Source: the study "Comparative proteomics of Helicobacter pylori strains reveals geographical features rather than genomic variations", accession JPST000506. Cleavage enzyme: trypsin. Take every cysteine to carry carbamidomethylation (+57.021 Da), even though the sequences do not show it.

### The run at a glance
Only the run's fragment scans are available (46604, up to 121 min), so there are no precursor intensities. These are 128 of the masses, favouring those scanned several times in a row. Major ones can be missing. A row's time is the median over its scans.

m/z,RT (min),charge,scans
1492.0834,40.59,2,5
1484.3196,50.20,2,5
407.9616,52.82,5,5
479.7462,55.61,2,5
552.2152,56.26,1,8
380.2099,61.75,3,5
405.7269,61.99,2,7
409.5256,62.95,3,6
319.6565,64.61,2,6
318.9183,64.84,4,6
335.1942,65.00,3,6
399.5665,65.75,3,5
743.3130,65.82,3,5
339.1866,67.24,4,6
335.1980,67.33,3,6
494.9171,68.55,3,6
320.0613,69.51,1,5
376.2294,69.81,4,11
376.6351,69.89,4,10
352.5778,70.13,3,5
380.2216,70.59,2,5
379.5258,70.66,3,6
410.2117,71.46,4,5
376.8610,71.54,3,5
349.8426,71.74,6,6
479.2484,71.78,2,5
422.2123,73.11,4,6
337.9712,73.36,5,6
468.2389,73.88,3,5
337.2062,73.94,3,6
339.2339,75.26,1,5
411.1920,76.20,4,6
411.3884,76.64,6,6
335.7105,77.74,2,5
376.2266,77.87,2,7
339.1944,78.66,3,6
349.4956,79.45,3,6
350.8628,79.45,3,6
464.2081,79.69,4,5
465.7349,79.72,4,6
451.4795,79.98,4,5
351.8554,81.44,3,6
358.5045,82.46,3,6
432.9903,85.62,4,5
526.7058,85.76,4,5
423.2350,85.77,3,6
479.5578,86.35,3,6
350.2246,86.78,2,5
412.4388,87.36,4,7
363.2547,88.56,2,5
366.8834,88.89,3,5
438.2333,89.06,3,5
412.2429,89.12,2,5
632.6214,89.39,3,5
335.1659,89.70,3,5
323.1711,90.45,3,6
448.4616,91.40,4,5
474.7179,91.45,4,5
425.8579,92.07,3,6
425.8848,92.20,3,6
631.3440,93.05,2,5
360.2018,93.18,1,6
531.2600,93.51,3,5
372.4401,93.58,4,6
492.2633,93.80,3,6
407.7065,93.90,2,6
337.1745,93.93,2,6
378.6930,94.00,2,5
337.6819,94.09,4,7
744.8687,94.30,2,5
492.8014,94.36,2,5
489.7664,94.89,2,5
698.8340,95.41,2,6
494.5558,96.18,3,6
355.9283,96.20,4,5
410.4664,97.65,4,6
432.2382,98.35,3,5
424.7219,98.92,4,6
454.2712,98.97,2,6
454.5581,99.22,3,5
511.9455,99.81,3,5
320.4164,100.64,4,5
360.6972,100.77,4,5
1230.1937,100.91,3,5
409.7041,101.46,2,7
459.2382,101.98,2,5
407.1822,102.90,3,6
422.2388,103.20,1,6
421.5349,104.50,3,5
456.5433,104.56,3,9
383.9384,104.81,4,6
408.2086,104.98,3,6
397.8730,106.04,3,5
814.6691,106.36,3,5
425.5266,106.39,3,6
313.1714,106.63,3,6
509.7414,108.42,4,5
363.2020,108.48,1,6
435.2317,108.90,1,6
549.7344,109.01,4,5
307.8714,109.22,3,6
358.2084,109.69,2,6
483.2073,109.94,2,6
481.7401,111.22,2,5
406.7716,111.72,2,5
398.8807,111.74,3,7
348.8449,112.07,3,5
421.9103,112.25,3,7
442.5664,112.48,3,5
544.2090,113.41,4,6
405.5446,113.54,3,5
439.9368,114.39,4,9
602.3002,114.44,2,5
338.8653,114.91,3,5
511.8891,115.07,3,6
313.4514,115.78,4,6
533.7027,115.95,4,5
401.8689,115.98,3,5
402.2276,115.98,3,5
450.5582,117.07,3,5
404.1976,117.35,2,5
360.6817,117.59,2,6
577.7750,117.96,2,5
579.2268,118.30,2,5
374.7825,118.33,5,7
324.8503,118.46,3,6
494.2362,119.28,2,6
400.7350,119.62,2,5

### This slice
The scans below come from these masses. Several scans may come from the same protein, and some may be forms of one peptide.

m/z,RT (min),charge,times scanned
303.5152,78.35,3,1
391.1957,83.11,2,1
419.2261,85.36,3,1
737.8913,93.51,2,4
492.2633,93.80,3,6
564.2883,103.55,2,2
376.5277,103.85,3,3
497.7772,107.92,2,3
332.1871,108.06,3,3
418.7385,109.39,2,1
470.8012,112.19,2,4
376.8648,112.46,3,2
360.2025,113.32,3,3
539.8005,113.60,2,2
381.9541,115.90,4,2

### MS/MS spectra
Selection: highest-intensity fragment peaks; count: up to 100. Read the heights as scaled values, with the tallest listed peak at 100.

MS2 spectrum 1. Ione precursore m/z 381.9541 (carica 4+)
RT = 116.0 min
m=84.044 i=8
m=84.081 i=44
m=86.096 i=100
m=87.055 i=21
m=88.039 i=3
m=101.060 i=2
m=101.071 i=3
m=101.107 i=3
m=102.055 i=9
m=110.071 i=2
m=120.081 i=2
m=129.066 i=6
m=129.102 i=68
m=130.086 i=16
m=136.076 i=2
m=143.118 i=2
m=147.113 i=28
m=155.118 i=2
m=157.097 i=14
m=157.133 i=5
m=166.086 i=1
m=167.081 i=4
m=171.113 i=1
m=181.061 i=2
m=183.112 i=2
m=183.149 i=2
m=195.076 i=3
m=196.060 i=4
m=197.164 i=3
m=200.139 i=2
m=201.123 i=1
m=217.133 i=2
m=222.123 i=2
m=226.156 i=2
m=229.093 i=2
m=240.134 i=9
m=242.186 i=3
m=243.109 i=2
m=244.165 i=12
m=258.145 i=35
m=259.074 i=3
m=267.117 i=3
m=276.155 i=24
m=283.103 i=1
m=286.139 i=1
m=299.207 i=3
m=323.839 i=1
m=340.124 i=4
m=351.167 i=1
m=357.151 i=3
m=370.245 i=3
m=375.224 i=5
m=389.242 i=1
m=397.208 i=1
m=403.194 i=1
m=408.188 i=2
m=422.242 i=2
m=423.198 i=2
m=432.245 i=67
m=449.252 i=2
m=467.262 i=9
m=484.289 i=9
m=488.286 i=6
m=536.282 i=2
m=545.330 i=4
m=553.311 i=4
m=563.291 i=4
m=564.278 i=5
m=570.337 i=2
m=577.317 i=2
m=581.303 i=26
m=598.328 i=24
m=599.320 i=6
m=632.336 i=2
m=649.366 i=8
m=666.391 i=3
Fragment assignments: no assignments
Call: not identified
Part of the spectrum fits: KIGANNIGVEK, charge 3, m/z 381.56; its peaks: y1 (147.11) | b2 (242.19) | y2 (276.16) | b3 (299.21) | b4 (370.25) | y3 (375.22) | y4 (432.25) | b5 (484.29) | y5 (545.33) | b6 (598.33)

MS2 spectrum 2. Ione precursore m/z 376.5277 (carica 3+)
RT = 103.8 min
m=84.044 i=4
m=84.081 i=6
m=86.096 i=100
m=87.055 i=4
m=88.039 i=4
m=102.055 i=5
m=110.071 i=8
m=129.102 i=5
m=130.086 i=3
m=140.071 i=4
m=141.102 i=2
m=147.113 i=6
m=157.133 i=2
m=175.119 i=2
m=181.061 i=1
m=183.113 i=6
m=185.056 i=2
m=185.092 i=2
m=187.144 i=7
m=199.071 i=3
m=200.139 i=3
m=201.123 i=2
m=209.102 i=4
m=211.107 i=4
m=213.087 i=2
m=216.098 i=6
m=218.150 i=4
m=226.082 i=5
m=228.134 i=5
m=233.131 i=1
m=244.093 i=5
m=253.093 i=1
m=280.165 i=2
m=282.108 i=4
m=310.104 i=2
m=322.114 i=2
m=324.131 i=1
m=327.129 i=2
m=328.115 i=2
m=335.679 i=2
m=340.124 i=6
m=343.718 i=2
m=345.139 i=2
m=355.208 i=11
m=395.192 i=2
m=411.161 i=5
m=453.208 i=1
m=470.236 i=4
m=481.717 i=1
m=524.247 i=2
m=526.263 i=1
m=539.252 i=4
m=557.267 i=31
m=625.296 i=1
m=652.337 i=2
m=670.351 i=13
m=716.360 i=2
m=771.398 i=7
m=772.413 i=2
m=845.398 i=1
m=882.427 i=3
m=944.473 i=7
Fragment assignments: y1 (147.11) | y2 (218.15) | y3 (355.21) | y4 (470.24) | y5 (557.27) | y6 (670.35) | y6²⁺ (335.68) | y7 (771.40) | b2 (228.13) | y1-H2O (129.10) | y1-NH3 (130.09) | y2-NH3 (201.12) | y4-NH3 (453.21) | y5-H2O (539.25) | y6-H2O (652.34) | y8-H2O (882.43) | b2-NH3 (211.11) | a2 (200.14) | int(HA) (209.10) | int(NE-CO) (216.10) | int(NE-H2O) (226.08) | int(NE) (244.09) | int(DH) (253.09) | int(SDH-H2O) (322.11) | int(DHA) (324.13) | int(NET-H2O) (327.13) | int(SDH) (340.12) | int(NET) (345.14) | int(SDHA) (411.16) | imm E-H2O (84.04) | imm K-NH3 (84.08) | imm L/I (86.10) | imm N (87.06) | imm D (88.04) | imm E (102.06) | imm H (110.07)
Call: LNETLSDHAK
Probability: 99%
Source protein: NAD(P)H-dependent oxidoreductase (F7218_07480, A0A5M8VN75)

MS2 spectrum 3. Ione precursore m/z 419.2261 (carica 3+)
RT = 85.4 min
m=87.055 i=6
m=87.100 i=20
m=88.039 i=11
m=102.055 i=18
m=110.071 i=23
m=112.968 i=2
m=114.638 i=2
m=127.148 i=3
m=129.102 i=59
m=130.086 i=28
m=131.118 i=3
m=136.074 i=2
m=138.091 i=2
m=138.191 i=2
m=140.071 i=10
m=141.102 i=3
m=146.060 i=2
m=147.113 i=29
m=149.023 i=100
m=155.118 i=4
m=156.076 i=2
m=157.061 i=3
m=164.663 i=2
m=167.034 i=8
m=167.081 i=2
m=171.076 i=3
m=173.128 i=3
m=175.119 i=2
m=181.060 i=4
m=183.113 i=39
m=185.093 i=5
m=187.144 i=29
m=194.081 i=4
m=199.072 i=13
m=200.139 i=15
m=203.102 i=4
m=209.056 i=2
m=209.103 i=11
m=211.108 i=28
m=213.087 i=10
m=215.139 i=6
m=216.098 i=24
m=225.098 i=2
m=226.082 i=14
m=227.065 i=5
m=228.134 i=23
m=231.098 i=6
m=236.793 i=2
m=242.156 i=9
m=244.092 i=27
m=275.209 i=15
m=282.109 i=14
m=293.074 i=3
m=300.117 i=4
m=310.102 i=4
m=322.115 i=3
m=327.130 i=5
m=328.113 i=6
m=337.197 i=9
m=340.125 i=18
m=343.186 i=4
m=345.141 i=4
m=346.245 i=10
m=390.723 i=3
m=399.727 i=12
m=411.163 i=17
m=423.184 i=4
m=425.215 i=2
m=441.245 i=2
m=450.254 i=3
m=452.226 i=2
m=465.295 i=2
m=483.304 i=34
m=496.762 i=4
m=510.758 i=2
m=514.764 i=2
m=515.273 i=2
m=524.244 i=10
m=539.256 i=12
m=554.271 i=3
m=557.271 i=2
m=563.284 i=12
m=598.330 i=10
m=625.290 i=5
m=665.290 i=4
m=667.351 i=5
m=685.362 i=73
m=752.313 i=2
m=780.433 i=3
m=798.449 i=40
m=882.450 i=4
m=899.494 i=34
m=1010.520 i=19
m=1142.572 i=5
Compared with scan 2, the neutral mass is about 128.10 Da heavier. The peaks in common include that scan's b2 and y1. Shifted by that mass: that scan's y2 to 346.25 (y3 here), y3 to 483.30 (y4 here), y4 to 598.33 (y5 here), y5 to 685.36 (y6 here), y6 to 798.45 (y7 here).
Fragment assignments: y1 (147.11) | y2 (275.21) | y3 (346.25) | y4 (483.30) | y4²⁺ (242.16) | y5 (598.33) | y6 (685.36) | y6²⁺ (343.19) | y7 (798.45) | y7²⁺ (399.73) | y8 (899.49) | y8²⁺ (450.25) | y10 (1142.57) | b2 (228.13) | y1-H2O (129.10) | y1-NH3 (130.09) | y4-H2O (465.30) | y6-H2O (667.35) | y7-H2O (780.43) | y7-H2O²⁺ (390.72) | y8-H2O²⁺ (441.25) | y9-H2O (1010.52) | y10-NH3²⁺ (563.28) | b2-NH3 (211.11) | a2 (200.14) | int(TL-CO) (187.14) | int(ET-CO) (203.10) | int(HA) (209.10) | int(ET-H2O) (213.09) | int(TL) (215.14) | int(NE-CO) (216.10) | int(NE-H2O) (226.08) | int(ET) (231.10) | int(NE) (244.09) | int(SDH-H2O) (322.12) | int(NET-H2O) (327.13) | int(HAK) (337.20) | int(SDH) (340.13) | int(NET) (345.14) | int(SDHA) (411.16) | int(DHAK) (452.23) | imm N (87.06) | imm D (88.04) | imm E (102.06) | imm H (110.07)
Call: LNETLSDHAKK
Probability: 99%
Source protein: NAD(P)H-dependent oxidoreductase (F7218_07480, A0A5M8VN75)

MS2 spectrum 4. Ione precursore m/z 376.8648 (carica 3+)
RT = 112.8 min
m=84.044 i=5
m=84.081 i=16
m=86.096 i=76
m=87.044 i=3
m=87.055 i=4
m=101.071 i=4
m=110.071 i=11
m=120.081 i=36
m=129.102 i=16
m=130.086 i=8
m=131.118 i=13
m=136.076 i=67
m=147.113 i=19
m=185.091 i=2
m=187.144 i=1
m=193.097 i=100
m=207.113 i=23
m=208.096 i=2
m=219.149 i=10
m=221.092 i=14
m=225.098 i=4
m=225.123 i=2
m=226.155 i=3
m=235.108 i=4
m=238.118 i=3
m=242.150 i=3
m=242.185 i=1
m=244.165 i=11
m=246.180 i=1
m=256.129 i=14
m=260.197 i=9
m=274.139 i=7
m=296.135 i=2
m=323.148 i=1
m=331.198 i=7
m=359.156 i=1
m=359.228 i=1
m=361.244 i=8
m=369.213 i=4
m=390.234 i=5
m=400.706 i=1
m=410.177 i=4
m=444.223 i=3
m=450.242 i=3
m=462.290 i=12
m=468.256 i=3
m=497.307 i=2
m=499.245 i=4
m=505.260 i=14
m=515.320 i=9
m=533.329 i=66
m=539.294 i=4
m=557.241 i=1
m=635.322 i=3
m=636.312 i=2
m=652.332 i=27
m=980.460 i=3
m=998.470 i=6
Fragment assignments: y1 (147.11) | y2 (244.17) | y3 (331.20) | y4 (468.26) | y5 (539.29) | y7²⁺ (400.71) | y8²⁺ (444.22) | b2 (242.15) | y1-H2O (129.10) | y1-NH3 (130.09) | y2-H2O (226.16) | y4-H2O (450.24) | y6-H2O (635.32) | y6-NH3 (636.31) | y9-NH3 (998.47) | y9-H2O²⁺ (499.25) | b2-NH3 (225.12) | int(AHS) (296.14) | int(NAH) (323.15) | int(NAHS) (410.18) | imm Q-NH3 (84.04) | imm K-NH3 (84.08) | imm L/I (86.10) | imm N (87.06) | imm Q (101.07) | imm H (110.07) | imm F (120.08)
Call: LQSFNAHSPK
Probability: 99%
Source protein: Pyridoxal phosphate-dependent aminotransferase family protein (HGK51_02940, A0ABD7CBT9)

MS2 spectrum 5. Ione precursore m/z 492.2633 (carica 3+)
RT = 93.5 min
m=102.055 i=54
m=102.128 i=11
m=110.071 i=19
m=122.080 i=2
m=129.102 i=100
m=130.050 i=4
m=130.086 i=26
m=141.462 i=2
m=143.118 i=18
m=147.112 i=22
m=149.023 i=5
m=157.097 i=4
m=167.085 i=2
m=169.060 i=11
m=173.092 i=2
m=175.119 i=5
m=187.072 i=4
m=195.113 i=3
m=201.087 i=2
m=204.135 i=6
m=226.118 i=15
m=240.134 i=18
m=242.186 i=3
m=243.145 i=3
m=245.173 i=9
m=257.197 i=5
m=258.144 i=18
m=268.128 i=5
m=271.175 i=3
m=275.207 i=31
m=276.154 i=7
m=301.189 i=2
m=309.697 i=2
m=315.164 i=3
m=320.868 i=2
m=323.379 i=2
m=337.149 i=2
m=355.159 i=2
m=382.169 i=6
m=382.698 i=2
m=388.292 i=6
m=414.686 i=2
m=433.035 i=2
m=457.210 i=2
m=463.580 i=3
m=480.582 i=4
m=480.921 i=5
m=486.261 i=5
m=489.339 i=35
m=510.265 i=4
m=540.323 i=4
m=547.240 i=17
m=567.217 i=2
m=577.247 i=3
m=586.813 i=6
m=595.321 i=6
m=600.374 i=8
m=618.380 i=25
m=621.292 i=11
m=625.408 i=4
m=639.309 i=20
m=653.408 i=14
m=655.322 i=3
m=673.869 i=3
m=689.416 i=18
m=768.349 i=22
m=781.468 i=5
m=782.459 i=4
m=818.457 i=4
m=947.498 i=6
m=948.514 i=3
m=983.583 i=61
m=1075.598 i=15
Fragment assignments: y1 (147.11) | y2 (275.21) | y3 (388.29) | y4 (489.34) | y4²⁺ (245.17) | y5 (618.38) | y5²⁺ (309.70) | y6 (689.42) | y7 (818.46) | y8 (947.50) | y9 (1075.60) | y10²⁺ (595.32) | b2 (187.07) | y1-H2O (129.10) | y1-NH3 (130.09) | y2-H2O (257.20) | y5-H2O (600.37) | y10-NH3²⁺ (586.81) | b2-H2O (169.06) | b3-H2O (268.13) | b4-H2O (382.17) | b5-H2O (510.27) | b6-H2O (639.31) | b7-H2O (768.35) | a1 (102.06) | a3 (258.14) | p-H2O³⁺ (486.26) | int(GV) (157.10) | int(EA-CO) (173.09) | int(EA) (201.09) | int(IK) (242.19) | int(NK) (243.15)
Call: EGVNKEEAETIKK
Probability: 99%
Source protein: Large ribosomal subunit protein bL12 (rplL, P55834)

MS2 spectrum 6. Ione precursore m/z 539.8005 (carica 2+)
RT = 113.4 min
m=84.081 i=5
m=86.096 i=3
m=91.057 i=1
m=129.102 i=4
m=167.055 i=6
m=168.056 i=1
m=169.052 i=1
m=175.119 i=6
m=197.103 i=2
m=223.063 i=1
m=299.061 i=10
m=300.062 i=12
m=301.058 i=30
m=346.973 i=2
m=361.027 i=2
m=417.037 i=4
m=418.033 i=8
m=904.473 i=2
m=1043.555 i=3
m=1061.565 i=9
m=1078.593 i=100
Fragment assignments: y1 (175.12) | b9 (904.47) | b2-NH3 (197.10) | p (1078.59) | imm K-NH3 (84.08)
Call: GRGFAGVMKR
Probability: 60%
Source protein: Large ribosomal subunit protein uL3 (rplC, P56031), if the peptide is right

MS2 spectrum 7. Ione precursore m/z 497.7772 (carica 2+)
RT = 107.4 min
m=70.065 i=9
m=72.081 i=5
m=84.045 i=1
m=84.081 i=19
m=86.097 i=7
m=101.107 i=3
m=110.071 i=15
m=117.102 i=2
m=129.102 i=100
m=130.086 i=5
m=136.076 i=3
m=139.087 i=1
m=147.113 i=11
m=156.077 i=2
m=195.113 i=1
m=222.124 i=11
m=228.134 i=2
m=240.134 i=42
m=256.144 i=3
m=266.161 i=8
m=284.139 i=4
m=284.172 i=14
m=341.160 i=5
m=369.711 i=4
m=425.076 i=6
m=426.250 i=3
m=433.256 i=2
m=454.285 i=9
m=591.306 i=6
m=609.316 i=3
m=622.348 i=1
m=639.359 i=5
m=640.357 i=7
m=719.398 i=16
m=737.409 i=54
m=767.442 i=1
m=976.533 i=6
Fragment assignments: y1 (147.11) | y2 (284.17) | y5 (640.36) | y6 (737.41) | y7²⁺ (433.26) | y1-H2O (129.10) | y1-NH3 (130.09) | y2-H2O (266.16) | b2-H2O (240.13) | int(PW-CO) (256.14) | int(PW) (284.14) | int(PWG) (341.16) | int(PWGIH) (591.31) | imm P (70.07) | imm E-H2O (84.05) | imm K-NH3 (84.08) | imm L/I (86.10) | imm K (101.11) | imm H (110.07)
Call: EKPWGIHK
Probability: 99%
Source protein: Outer membrane beta-barrel protein HofC (EC574_07940, A0A438TN65)

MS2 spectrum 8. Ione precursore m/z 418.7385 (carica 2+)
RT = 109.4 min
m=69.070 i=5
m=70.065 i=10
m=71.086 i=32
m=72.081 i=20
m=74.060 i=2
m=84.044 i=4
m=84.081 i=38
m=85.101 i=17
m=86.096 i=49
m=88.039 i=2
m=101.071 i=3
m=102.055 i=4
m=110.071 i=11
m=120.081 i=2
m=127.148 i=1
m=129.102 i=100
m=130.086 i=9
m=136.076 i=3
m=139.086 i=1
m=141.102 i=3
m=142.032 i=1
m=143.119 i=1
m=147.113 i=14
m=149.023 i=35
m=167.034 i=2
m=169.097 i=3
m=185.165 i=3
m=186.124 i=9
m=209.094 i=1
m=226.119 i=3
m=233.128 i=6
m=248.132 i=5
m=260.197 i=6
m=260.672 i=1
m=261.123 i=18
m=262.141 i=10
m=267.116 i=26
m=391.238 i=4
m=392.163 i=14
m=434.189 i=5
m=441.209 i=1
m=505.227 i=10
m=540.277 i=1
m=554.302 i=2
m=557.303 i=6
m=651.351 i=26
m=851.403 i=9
Fragment assignments: y1 (147.11) | y2 (260.20) | y3 (391.24) | y4 (554.30) | y5 (651.35) | b2 (186.12) | y1-H2O (129.10) | y1-NH3 (130.09) | b2-NH3 (169.10) | int(PYM) (392.16) | imm P (70.07) | imm K-NH3 (84.08) | imm L/I (86.10) | imm Y (136.08)
Call: GKPYMLK
Probability: 99%
Source protein: Acetyl-coenzyme A synthetase (acsA, O25686)

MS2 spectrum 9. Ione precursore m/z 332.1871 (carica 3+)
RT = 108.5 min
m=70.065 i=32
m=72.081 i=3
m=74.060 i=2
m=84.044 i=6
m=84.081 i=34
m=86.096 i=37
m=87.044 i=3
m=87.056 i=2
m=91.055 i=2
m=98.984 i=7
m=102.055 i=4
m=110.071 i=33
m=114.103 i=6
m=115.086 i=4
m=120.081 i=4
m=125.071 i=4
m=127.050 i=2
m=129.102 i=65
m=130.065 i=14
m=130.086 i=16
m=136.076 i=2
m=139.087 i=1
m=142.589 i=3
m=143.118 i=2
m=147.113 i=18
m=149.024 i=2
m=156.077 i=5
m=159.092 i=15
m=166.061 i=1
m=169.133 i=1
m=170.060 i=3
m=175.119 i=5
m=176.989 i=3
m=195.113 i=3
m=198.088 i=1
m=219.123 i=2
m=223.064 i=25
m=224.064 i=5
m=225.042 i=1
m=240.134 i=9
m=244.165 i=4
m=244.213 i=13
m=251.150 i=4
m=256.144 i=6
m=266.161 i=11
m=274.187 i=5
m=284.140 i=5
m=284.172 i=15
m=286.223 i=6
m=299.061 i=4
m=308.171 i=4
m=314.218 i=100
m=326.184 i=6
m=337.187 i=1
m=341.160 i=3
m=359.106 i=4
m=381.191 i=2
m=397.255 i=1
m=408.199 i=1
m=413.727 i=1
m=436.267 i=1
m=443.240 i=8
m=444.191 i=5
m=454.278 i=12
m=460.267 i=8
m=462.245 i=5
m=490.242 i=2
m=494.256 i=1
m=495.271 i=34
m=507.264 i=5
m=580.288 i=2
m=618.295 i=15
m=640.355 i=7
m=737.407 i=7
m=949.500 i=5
The same neutral mass as scan 7, in a different charge state. The peaks in common include that scan's y1, y2, y5 and y6.
Fragment assignments: y1 (147.11) | y1²⁺ (74.06) | y2 (284.17) | y2²⁺ (142.59) | y3 (397.26) | y4 (454.28) | y5 (640.36) | y6 (737.41) | y1-H2O (129.10) | y1-NH3 (130.09) | y2-H2O (266.16) | y4-H2O (436.27) | b2-H2O (240.13) | b3-H2O (337.19) | b5-H2O (580.29) | a1 (102.06) | p-H2O³⁺ (326.18) | int(GIH) (308.17) | int(PWG) (341.16) | imm P (70.07) | imm E-H2O (84.04) | imm K-NH3 (84.08) | imm L/I (86.10) | imm H (110.07) | imm W (159.09)
Call: EKPWGIHK
Probability: 99%
Source protein: Outer membrane beta-barrel protein HofC (EC574_07940, A0A438TN65)

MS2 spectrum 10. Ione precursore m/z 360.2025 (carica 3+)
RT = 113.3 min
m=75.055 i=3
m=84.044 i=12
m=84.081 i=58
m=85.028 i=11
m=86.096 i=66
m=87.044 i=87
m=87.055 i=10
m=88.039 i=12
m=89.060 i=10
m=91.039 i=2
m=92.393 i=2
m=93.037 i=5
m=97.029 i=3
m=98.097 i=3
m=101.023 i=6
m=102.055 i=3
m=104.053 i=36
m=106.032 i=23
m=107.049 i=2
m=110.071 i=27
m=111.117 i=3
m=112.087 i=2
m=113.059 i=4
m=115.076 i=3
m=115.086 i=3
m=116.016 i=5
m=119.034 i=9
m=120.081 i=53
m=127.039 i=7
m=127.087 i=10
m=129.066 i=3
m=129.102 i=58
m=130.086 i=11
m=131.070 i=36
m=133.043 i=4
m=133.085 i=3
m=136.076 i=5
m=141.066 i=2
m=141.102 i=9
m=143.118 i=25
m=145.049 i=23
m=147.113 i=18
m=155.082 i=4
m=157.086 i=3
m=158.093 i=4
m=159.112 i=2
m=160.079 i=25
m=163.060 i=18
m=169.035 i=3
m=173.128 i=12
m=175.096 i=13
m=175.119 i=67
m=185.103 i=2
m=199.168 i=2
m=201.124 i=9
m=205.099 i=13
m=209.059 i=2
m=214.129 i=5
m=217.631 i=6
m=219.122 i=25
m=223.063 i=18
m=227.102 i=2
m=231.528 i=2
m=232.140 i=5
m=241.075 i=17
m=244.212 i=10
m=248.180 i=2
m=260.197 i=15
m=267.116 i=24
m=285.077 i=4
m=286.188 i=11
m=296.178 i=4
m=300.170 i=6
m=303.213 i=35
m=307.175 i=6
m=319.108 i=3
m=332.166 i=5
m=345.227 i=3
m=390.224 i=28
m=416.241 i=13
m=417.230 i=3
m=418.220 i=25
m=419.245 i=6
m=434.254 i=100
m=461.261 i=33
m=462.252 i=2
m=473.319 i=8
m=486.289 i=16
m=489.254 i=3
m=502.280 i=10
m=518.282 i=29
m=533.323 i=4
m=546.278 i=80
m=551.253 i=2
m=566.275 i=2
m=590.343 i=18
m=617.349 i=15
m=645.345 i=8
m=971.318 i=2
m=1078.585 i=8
Fragment assignments: y1 (175.12) | y2 (303.21) | y3 (434.25) | y3²⁺ (217.63) | y4 (533.32) | y5 (590.34) | b2 (214.13) | b4 (418.22) | b5 (489.25) | b6 (546.28) | b7 (645.35) | y1-NH3 (158.09) | y2-NH3 (286.19) | y3-H2O (416.24) | y3-NH3 (417.23) | a4 (390.22) | a5 (461.26) | a6 (518.28) | a7 (617.35) | imm K-NH3 (84.08) | imm M (104.05) | imm R-NH3 (112.09) | imm F (120.08)
Call: GRGFAGVMKR
Probability: 99%
Source protein: Large ribosomal subunit protein uL3 (rplC, P56031)

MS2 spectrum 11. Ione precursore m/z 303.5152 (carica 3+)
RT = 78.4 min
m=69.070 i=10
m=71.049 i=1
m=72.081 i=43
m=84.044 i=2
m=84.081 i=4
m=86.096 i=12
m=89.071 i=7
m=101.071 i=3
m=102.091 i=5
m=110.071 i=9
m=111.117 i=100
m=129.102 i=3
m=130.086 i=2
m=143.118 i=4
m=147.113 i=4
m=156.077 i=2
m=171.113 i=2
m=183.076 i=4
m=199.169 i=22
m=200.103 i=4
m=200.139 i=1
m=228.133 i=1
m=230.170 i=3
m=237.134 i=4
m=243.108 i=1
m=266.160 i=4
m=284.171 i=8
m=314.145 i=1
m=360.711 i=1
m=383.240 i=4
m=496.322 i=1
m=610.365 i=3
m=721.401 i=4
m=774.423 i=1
Fragment assignments: y1 (147.11) | y2 (284.17) | y3 (383.24) | y4 (496.32) | y5 (610.37) | b2 (171.11) | y1-H2O (129.10) | y1-NH3 (130.09) | y2-H2O (266.16) | y6-NH3 (721.40) | a2 (143.12) | int(AQN) (314.15) | imm V (72.08) | imm Q-NH3 (84.04) | imm K-NH3 (84.08) | imm L/I (86.10) | imm Q (101.07) | imm H (110.07)
Call: VAQNIVHK
Probability: 99%
Source protein: Tumor necrosis factor alpha-inducing protein (AA977_02720, A0A1A9HEG3)

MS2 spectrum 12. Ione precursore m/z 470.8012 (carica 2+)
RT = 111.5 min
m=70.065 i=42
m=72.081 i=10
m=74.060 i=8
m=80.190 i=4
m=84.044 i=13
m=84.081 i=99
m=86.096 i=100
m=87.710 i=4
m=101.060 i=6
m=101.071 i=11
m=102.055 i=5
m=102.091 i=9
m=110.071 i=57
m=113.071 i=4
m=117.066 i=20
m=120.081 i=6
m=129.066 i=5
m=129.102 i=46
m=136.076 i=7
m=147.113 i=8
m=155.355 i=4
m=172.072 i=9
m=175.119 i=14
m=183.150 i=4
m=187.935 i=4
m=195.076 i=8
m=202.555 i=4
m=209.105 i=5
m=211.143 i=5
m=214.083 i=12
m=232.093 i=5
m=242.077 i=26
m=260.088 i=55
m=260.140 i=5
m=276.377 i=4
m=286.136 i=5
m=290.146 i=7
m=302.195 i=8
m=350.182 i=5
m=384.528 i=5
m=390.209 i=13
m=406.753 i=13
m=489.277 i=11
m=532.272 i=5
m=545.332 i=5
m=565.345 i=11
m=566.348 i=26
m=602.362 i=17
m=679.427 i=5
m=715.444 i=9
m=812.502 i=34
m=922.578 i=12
Fragment assignments: y1 (175.12) | y4 (390.21) | y5 (489.28) | y6 (602.36) | y7 (715.44) | y8 (812.50) | y8²⁺ (406.75) | imm P (70.07) | imm V (72.08) | imm K-NH3 (84.08) | imm L/I (86.10)
Call: KPLLVGASR
Probability: 99%
Source protein: dihydropteroate synthase (BB432_05455, A0AAX0RHX2)

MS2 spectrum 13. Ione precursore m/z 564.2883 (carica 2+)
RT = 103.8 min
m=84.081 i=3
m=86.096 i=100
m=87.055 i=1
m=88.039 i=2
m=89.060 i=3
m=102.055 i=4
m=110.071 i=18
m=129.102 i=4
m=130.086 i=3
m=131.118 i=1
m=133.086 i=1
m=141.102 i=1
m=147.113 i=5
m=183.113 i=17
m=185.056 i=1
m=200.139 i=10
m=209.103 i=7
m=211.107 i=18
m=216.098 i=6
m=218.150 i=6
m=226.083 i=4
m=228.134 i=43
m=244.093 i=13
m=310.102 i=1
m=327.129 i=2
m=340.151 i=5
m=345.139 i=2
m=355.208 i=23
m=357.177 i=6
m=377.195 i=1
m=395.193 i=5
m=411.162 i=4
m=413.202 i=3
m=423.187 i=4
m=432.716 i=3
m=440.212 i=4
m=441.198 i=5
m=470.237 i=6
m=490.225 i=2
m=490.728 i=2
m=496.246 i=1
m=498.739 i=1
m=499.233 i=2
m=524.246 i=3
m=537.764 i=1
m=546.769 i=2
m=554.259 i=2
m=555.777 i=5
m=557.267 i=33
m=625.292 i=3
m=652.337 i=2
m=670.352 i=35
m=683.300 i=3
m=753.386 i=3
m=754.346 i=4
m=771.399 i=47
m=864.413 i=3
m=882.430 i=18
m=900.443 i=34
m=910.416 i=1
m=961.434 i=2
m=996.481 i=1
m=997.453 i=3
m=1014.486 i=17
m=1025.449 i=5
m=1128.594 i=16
Same neutral mass as scan 2, in a different charge state and at about the same time. The peaks in common include scan 2's b2, y1, y2, y3, y4, y5, y6 and y7.
Fragment assignments: y1 (147.11) | y2 (218.15) | y3 (355.21) | y4 (470.24) | y5 (557.27) | y6 (670.35) | y7 (771.40) | y8 (900.44) | y9 (1014.49) | b2 (228.13) | b3 (357.18) | y1-H2O (129.10) | y1-NH3 (130.09) | y6-H2O (652.34) | y7-H2O (753.39) | y7-H2O²⁺ (377.20) | y8-H2O (882.43) | y9-H2O (996.48) | y9-NH3 (997.45) | y9-H2O²⁺ (498.74) | y9-NH3²⁺ (499.23) | b2-NH3 (211.11) | b3-NH3 (340.15) | b4-H2O (440.21) | b4-NH3 (441.20) | a2 (200.14) | p-NH3²⁺ (555.78) | int(HA) (209.10) | int(NE-CO) (216.10) | int(NE-H2O) (226.08) | int(NE) (244.09) | int(NET-H2O) (327.13) | int(NET) (345.14) | int(SDHA) (411.16) | imm K-NH3 (84.08) | imm L/I (86.10) | imm N (87.06) | imm D (88.04) | imm E (102.06) | imm H (110.07)
Call: LNETLSDHAK
Probability: 99%
Source protein: NAD(P)H-dependent oxidoreductase (F7218_07480, A0A5M8VN75)

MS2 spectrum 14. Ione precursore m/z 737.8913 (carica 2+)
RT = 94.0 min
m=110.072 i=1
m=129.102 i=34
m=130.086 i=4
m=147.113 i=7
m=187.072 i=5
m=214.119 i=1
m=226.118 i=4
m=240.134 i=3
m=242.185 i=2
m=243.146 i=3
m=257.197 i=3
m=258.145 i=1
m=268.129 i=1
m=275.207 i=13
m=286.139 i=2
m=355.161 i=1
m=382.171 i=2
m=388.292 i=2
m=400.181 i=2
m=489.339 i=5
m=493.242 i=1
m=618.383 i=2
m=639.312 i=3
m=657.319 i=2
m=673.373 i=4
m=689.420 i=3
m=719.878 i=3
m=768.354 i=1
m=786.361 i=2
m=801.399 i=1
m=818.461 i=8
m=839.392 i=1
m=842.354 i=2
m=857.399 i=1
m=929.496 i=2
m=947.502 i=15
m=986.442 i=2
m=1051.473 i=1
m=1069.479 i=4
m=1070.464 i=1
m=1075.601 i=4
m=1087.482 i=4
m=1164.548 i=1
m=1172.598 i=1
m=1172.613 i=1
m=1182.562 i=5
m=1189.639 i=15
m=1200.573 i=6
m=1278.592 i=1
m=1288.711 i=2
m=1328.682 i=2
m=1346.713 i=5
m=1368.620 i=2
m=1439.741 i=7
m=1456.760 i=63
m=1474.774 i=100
Same neutral mass as scan 5, in a different charge state and at about the same time. The peaks in common include that scan's y2, y3, y4, y5, y6, y7, y8 and y9.
Fragment assignments: y1 (147.11) | y2 (275.21) | y3 (388.29) | y4 (489.34) | y5 (618.38) | y6 (689.42) | y7 (818.46) | y8 (947.50) | y9 (1075.60) | y10 (1189.64) | y11 (1288.71) | y12²⁺ (673.37) | b2 (187.07) | b3 (286.14) | b4 (400.18) | b6 (657.32) | b7 (786.36) | b8 (857.40) | b9 (986.44) | b10 (1087.48) | b11 (1200.57) | y1-H2O (129.10) | y1-NH3 (130.09) | y2-H2O (257.20) | y8-H2O (929.50) | y10-NH3 (1172.61) | b3-H2O (268.13) | b4-H2O (382.17) | b6-H2O (639.31) | b7-H2O (768.35) | b8-H2O (839.39) | b10-H2O (1069.48) | b10-NH3 (1070.46) | b11-H2O (1182.56) | a3 (258.15) | p (1474.77)
Call: EGVNKEEAETIKK
Probability: 99%
Source protein: Large ribosomal subunit protein bL12 (rplL, P55834)

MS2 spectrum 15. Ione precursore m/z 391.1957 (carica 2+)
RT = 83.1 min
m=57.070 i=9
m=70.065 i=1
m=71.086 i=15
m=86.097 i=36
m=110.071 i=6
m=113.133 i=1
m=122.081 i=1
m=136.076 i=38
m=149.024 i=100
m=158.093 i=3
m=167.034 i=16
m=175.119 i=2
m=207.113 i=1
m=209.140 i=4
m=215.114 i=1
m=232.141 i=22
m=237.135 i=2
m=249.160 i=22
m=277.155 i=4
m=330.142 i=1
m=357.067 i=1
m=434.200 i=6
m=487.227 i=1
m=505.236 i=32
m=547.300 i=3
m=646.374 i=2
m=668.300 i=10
Fragment assignments: y1 (175.12) | y2 (232.14) | y4 (434.20) | y5 (505.24) | y6 (668.30) | b2 (277.16) | y1-NH3 (158.09) | y2-NH3 (215.11) | y3-NH3 (330.14) | y5-H2O (487.23) | a2 (249.16) | imm L/I (86.10) | imm Y (136.08)
Call: LYASDGR
Probability: 99%
Source protein: NAD(P)H-dependent oxidoreductase (F7218_07480, A0A5M8VN75)

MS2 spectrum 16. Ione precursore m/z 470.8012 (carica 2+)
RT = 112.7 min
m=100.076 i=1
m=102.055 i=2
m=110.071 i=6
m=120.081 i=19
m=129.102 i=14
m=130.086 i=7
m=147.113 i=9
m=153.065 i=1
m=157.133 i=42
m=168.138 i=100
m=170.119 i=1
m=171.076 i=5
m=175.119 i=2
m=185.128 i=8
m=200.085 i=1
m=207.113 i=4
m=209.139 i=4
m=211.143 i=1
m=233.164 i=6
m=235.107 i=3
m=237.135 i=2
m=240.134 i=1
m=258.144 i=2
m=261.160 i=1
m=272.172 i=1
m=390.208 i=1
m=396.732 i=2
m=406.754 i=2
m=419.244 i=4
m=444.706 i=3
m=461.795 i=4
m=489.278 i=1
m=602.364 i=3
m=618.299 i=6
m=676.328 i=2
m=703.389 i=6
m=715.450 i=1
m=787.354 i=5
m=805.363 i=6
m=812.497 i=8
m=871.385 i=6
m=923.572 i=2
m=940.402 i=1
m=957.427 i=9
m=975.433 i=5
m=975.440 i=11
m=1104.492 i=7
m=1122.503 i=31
The same precursor as scan 12. Recurring here: that scan's y1, y4, y5, y6, y7, y8 and y8²⁺.
Fragment assignments: y1 (175.12) | y4 (390.21) | y5 (489.28) | y6 (602.36) | y7 (715.45) | y8 (812.50) | y8²⁺ (406.75) | p-H2O²⁺ (461.80)
Call: KPLLVGASR
Probability: 90%
Source protein: dihydropteroate synthase (BB432_05455, A0AAX0RHX2)

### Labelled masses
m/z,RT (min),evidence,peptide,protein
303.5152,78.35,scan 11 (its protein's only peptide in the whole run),VAQNIVHK,Tumor necrosis factor alpha-inducing protein (A0A1A9HEG3) (rests on one peptide)
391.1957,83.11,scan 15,LYASDGR,NAD(P)H-dependent oxidoreductase (A0A5M8VN75)
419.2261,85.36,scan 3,LNETLSDHAKK,NAD(P)H-dependent oxidoreductase (A0A5M8VN75)
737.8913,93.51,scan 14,EGVNKEEAETIKK,rplL
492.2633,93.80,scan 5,EGVNKEEAETIKK,rplL
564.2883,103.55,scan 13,LNETLSDHAK,NAD(P)H-dependent oxidoreductase (A0A5M8VN75)
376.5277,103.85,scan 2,LNETLSDHAK,NAD(P)H-dependent oxidoreductase (A0A5M8VN75)
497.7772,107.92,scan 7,EKPWGIHK,Outer membrane beta-barrel protein HofC (A0A438TN65)
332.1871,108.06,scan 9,EKPWGIHK,Outer membrane beta-barrel protein HofC (A0A438TN65)
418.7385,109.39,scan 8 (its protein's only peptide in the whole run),GKPYMLK,acsA (rests on one peptide)
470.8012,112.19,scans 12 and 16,KPLLVGASR,dihydropteroate synthase (A0AAX0RHX2)
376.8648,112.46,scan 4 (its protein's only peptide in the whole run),LQSFNAHSPK,Pyridoxal phosphate-dependent aminotransferase family protein (A0ABD7CBT9) (rests on one peptide)
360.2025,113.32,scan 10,GRGFAGVMKR,rplC
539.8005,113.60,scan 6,GRGFAGVMKR (uncertain),"rplC, if the peptide is right"
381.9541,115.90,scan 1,unlabelled,-

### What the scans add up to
- Scans 2, 3, 13 and 15: 3 peptides of NAD(P)H-dependent oxidoreductase (F7218_07480, A0A5M8VN75). These scans cover residues 20-30 and 93-99 of its 194 residues.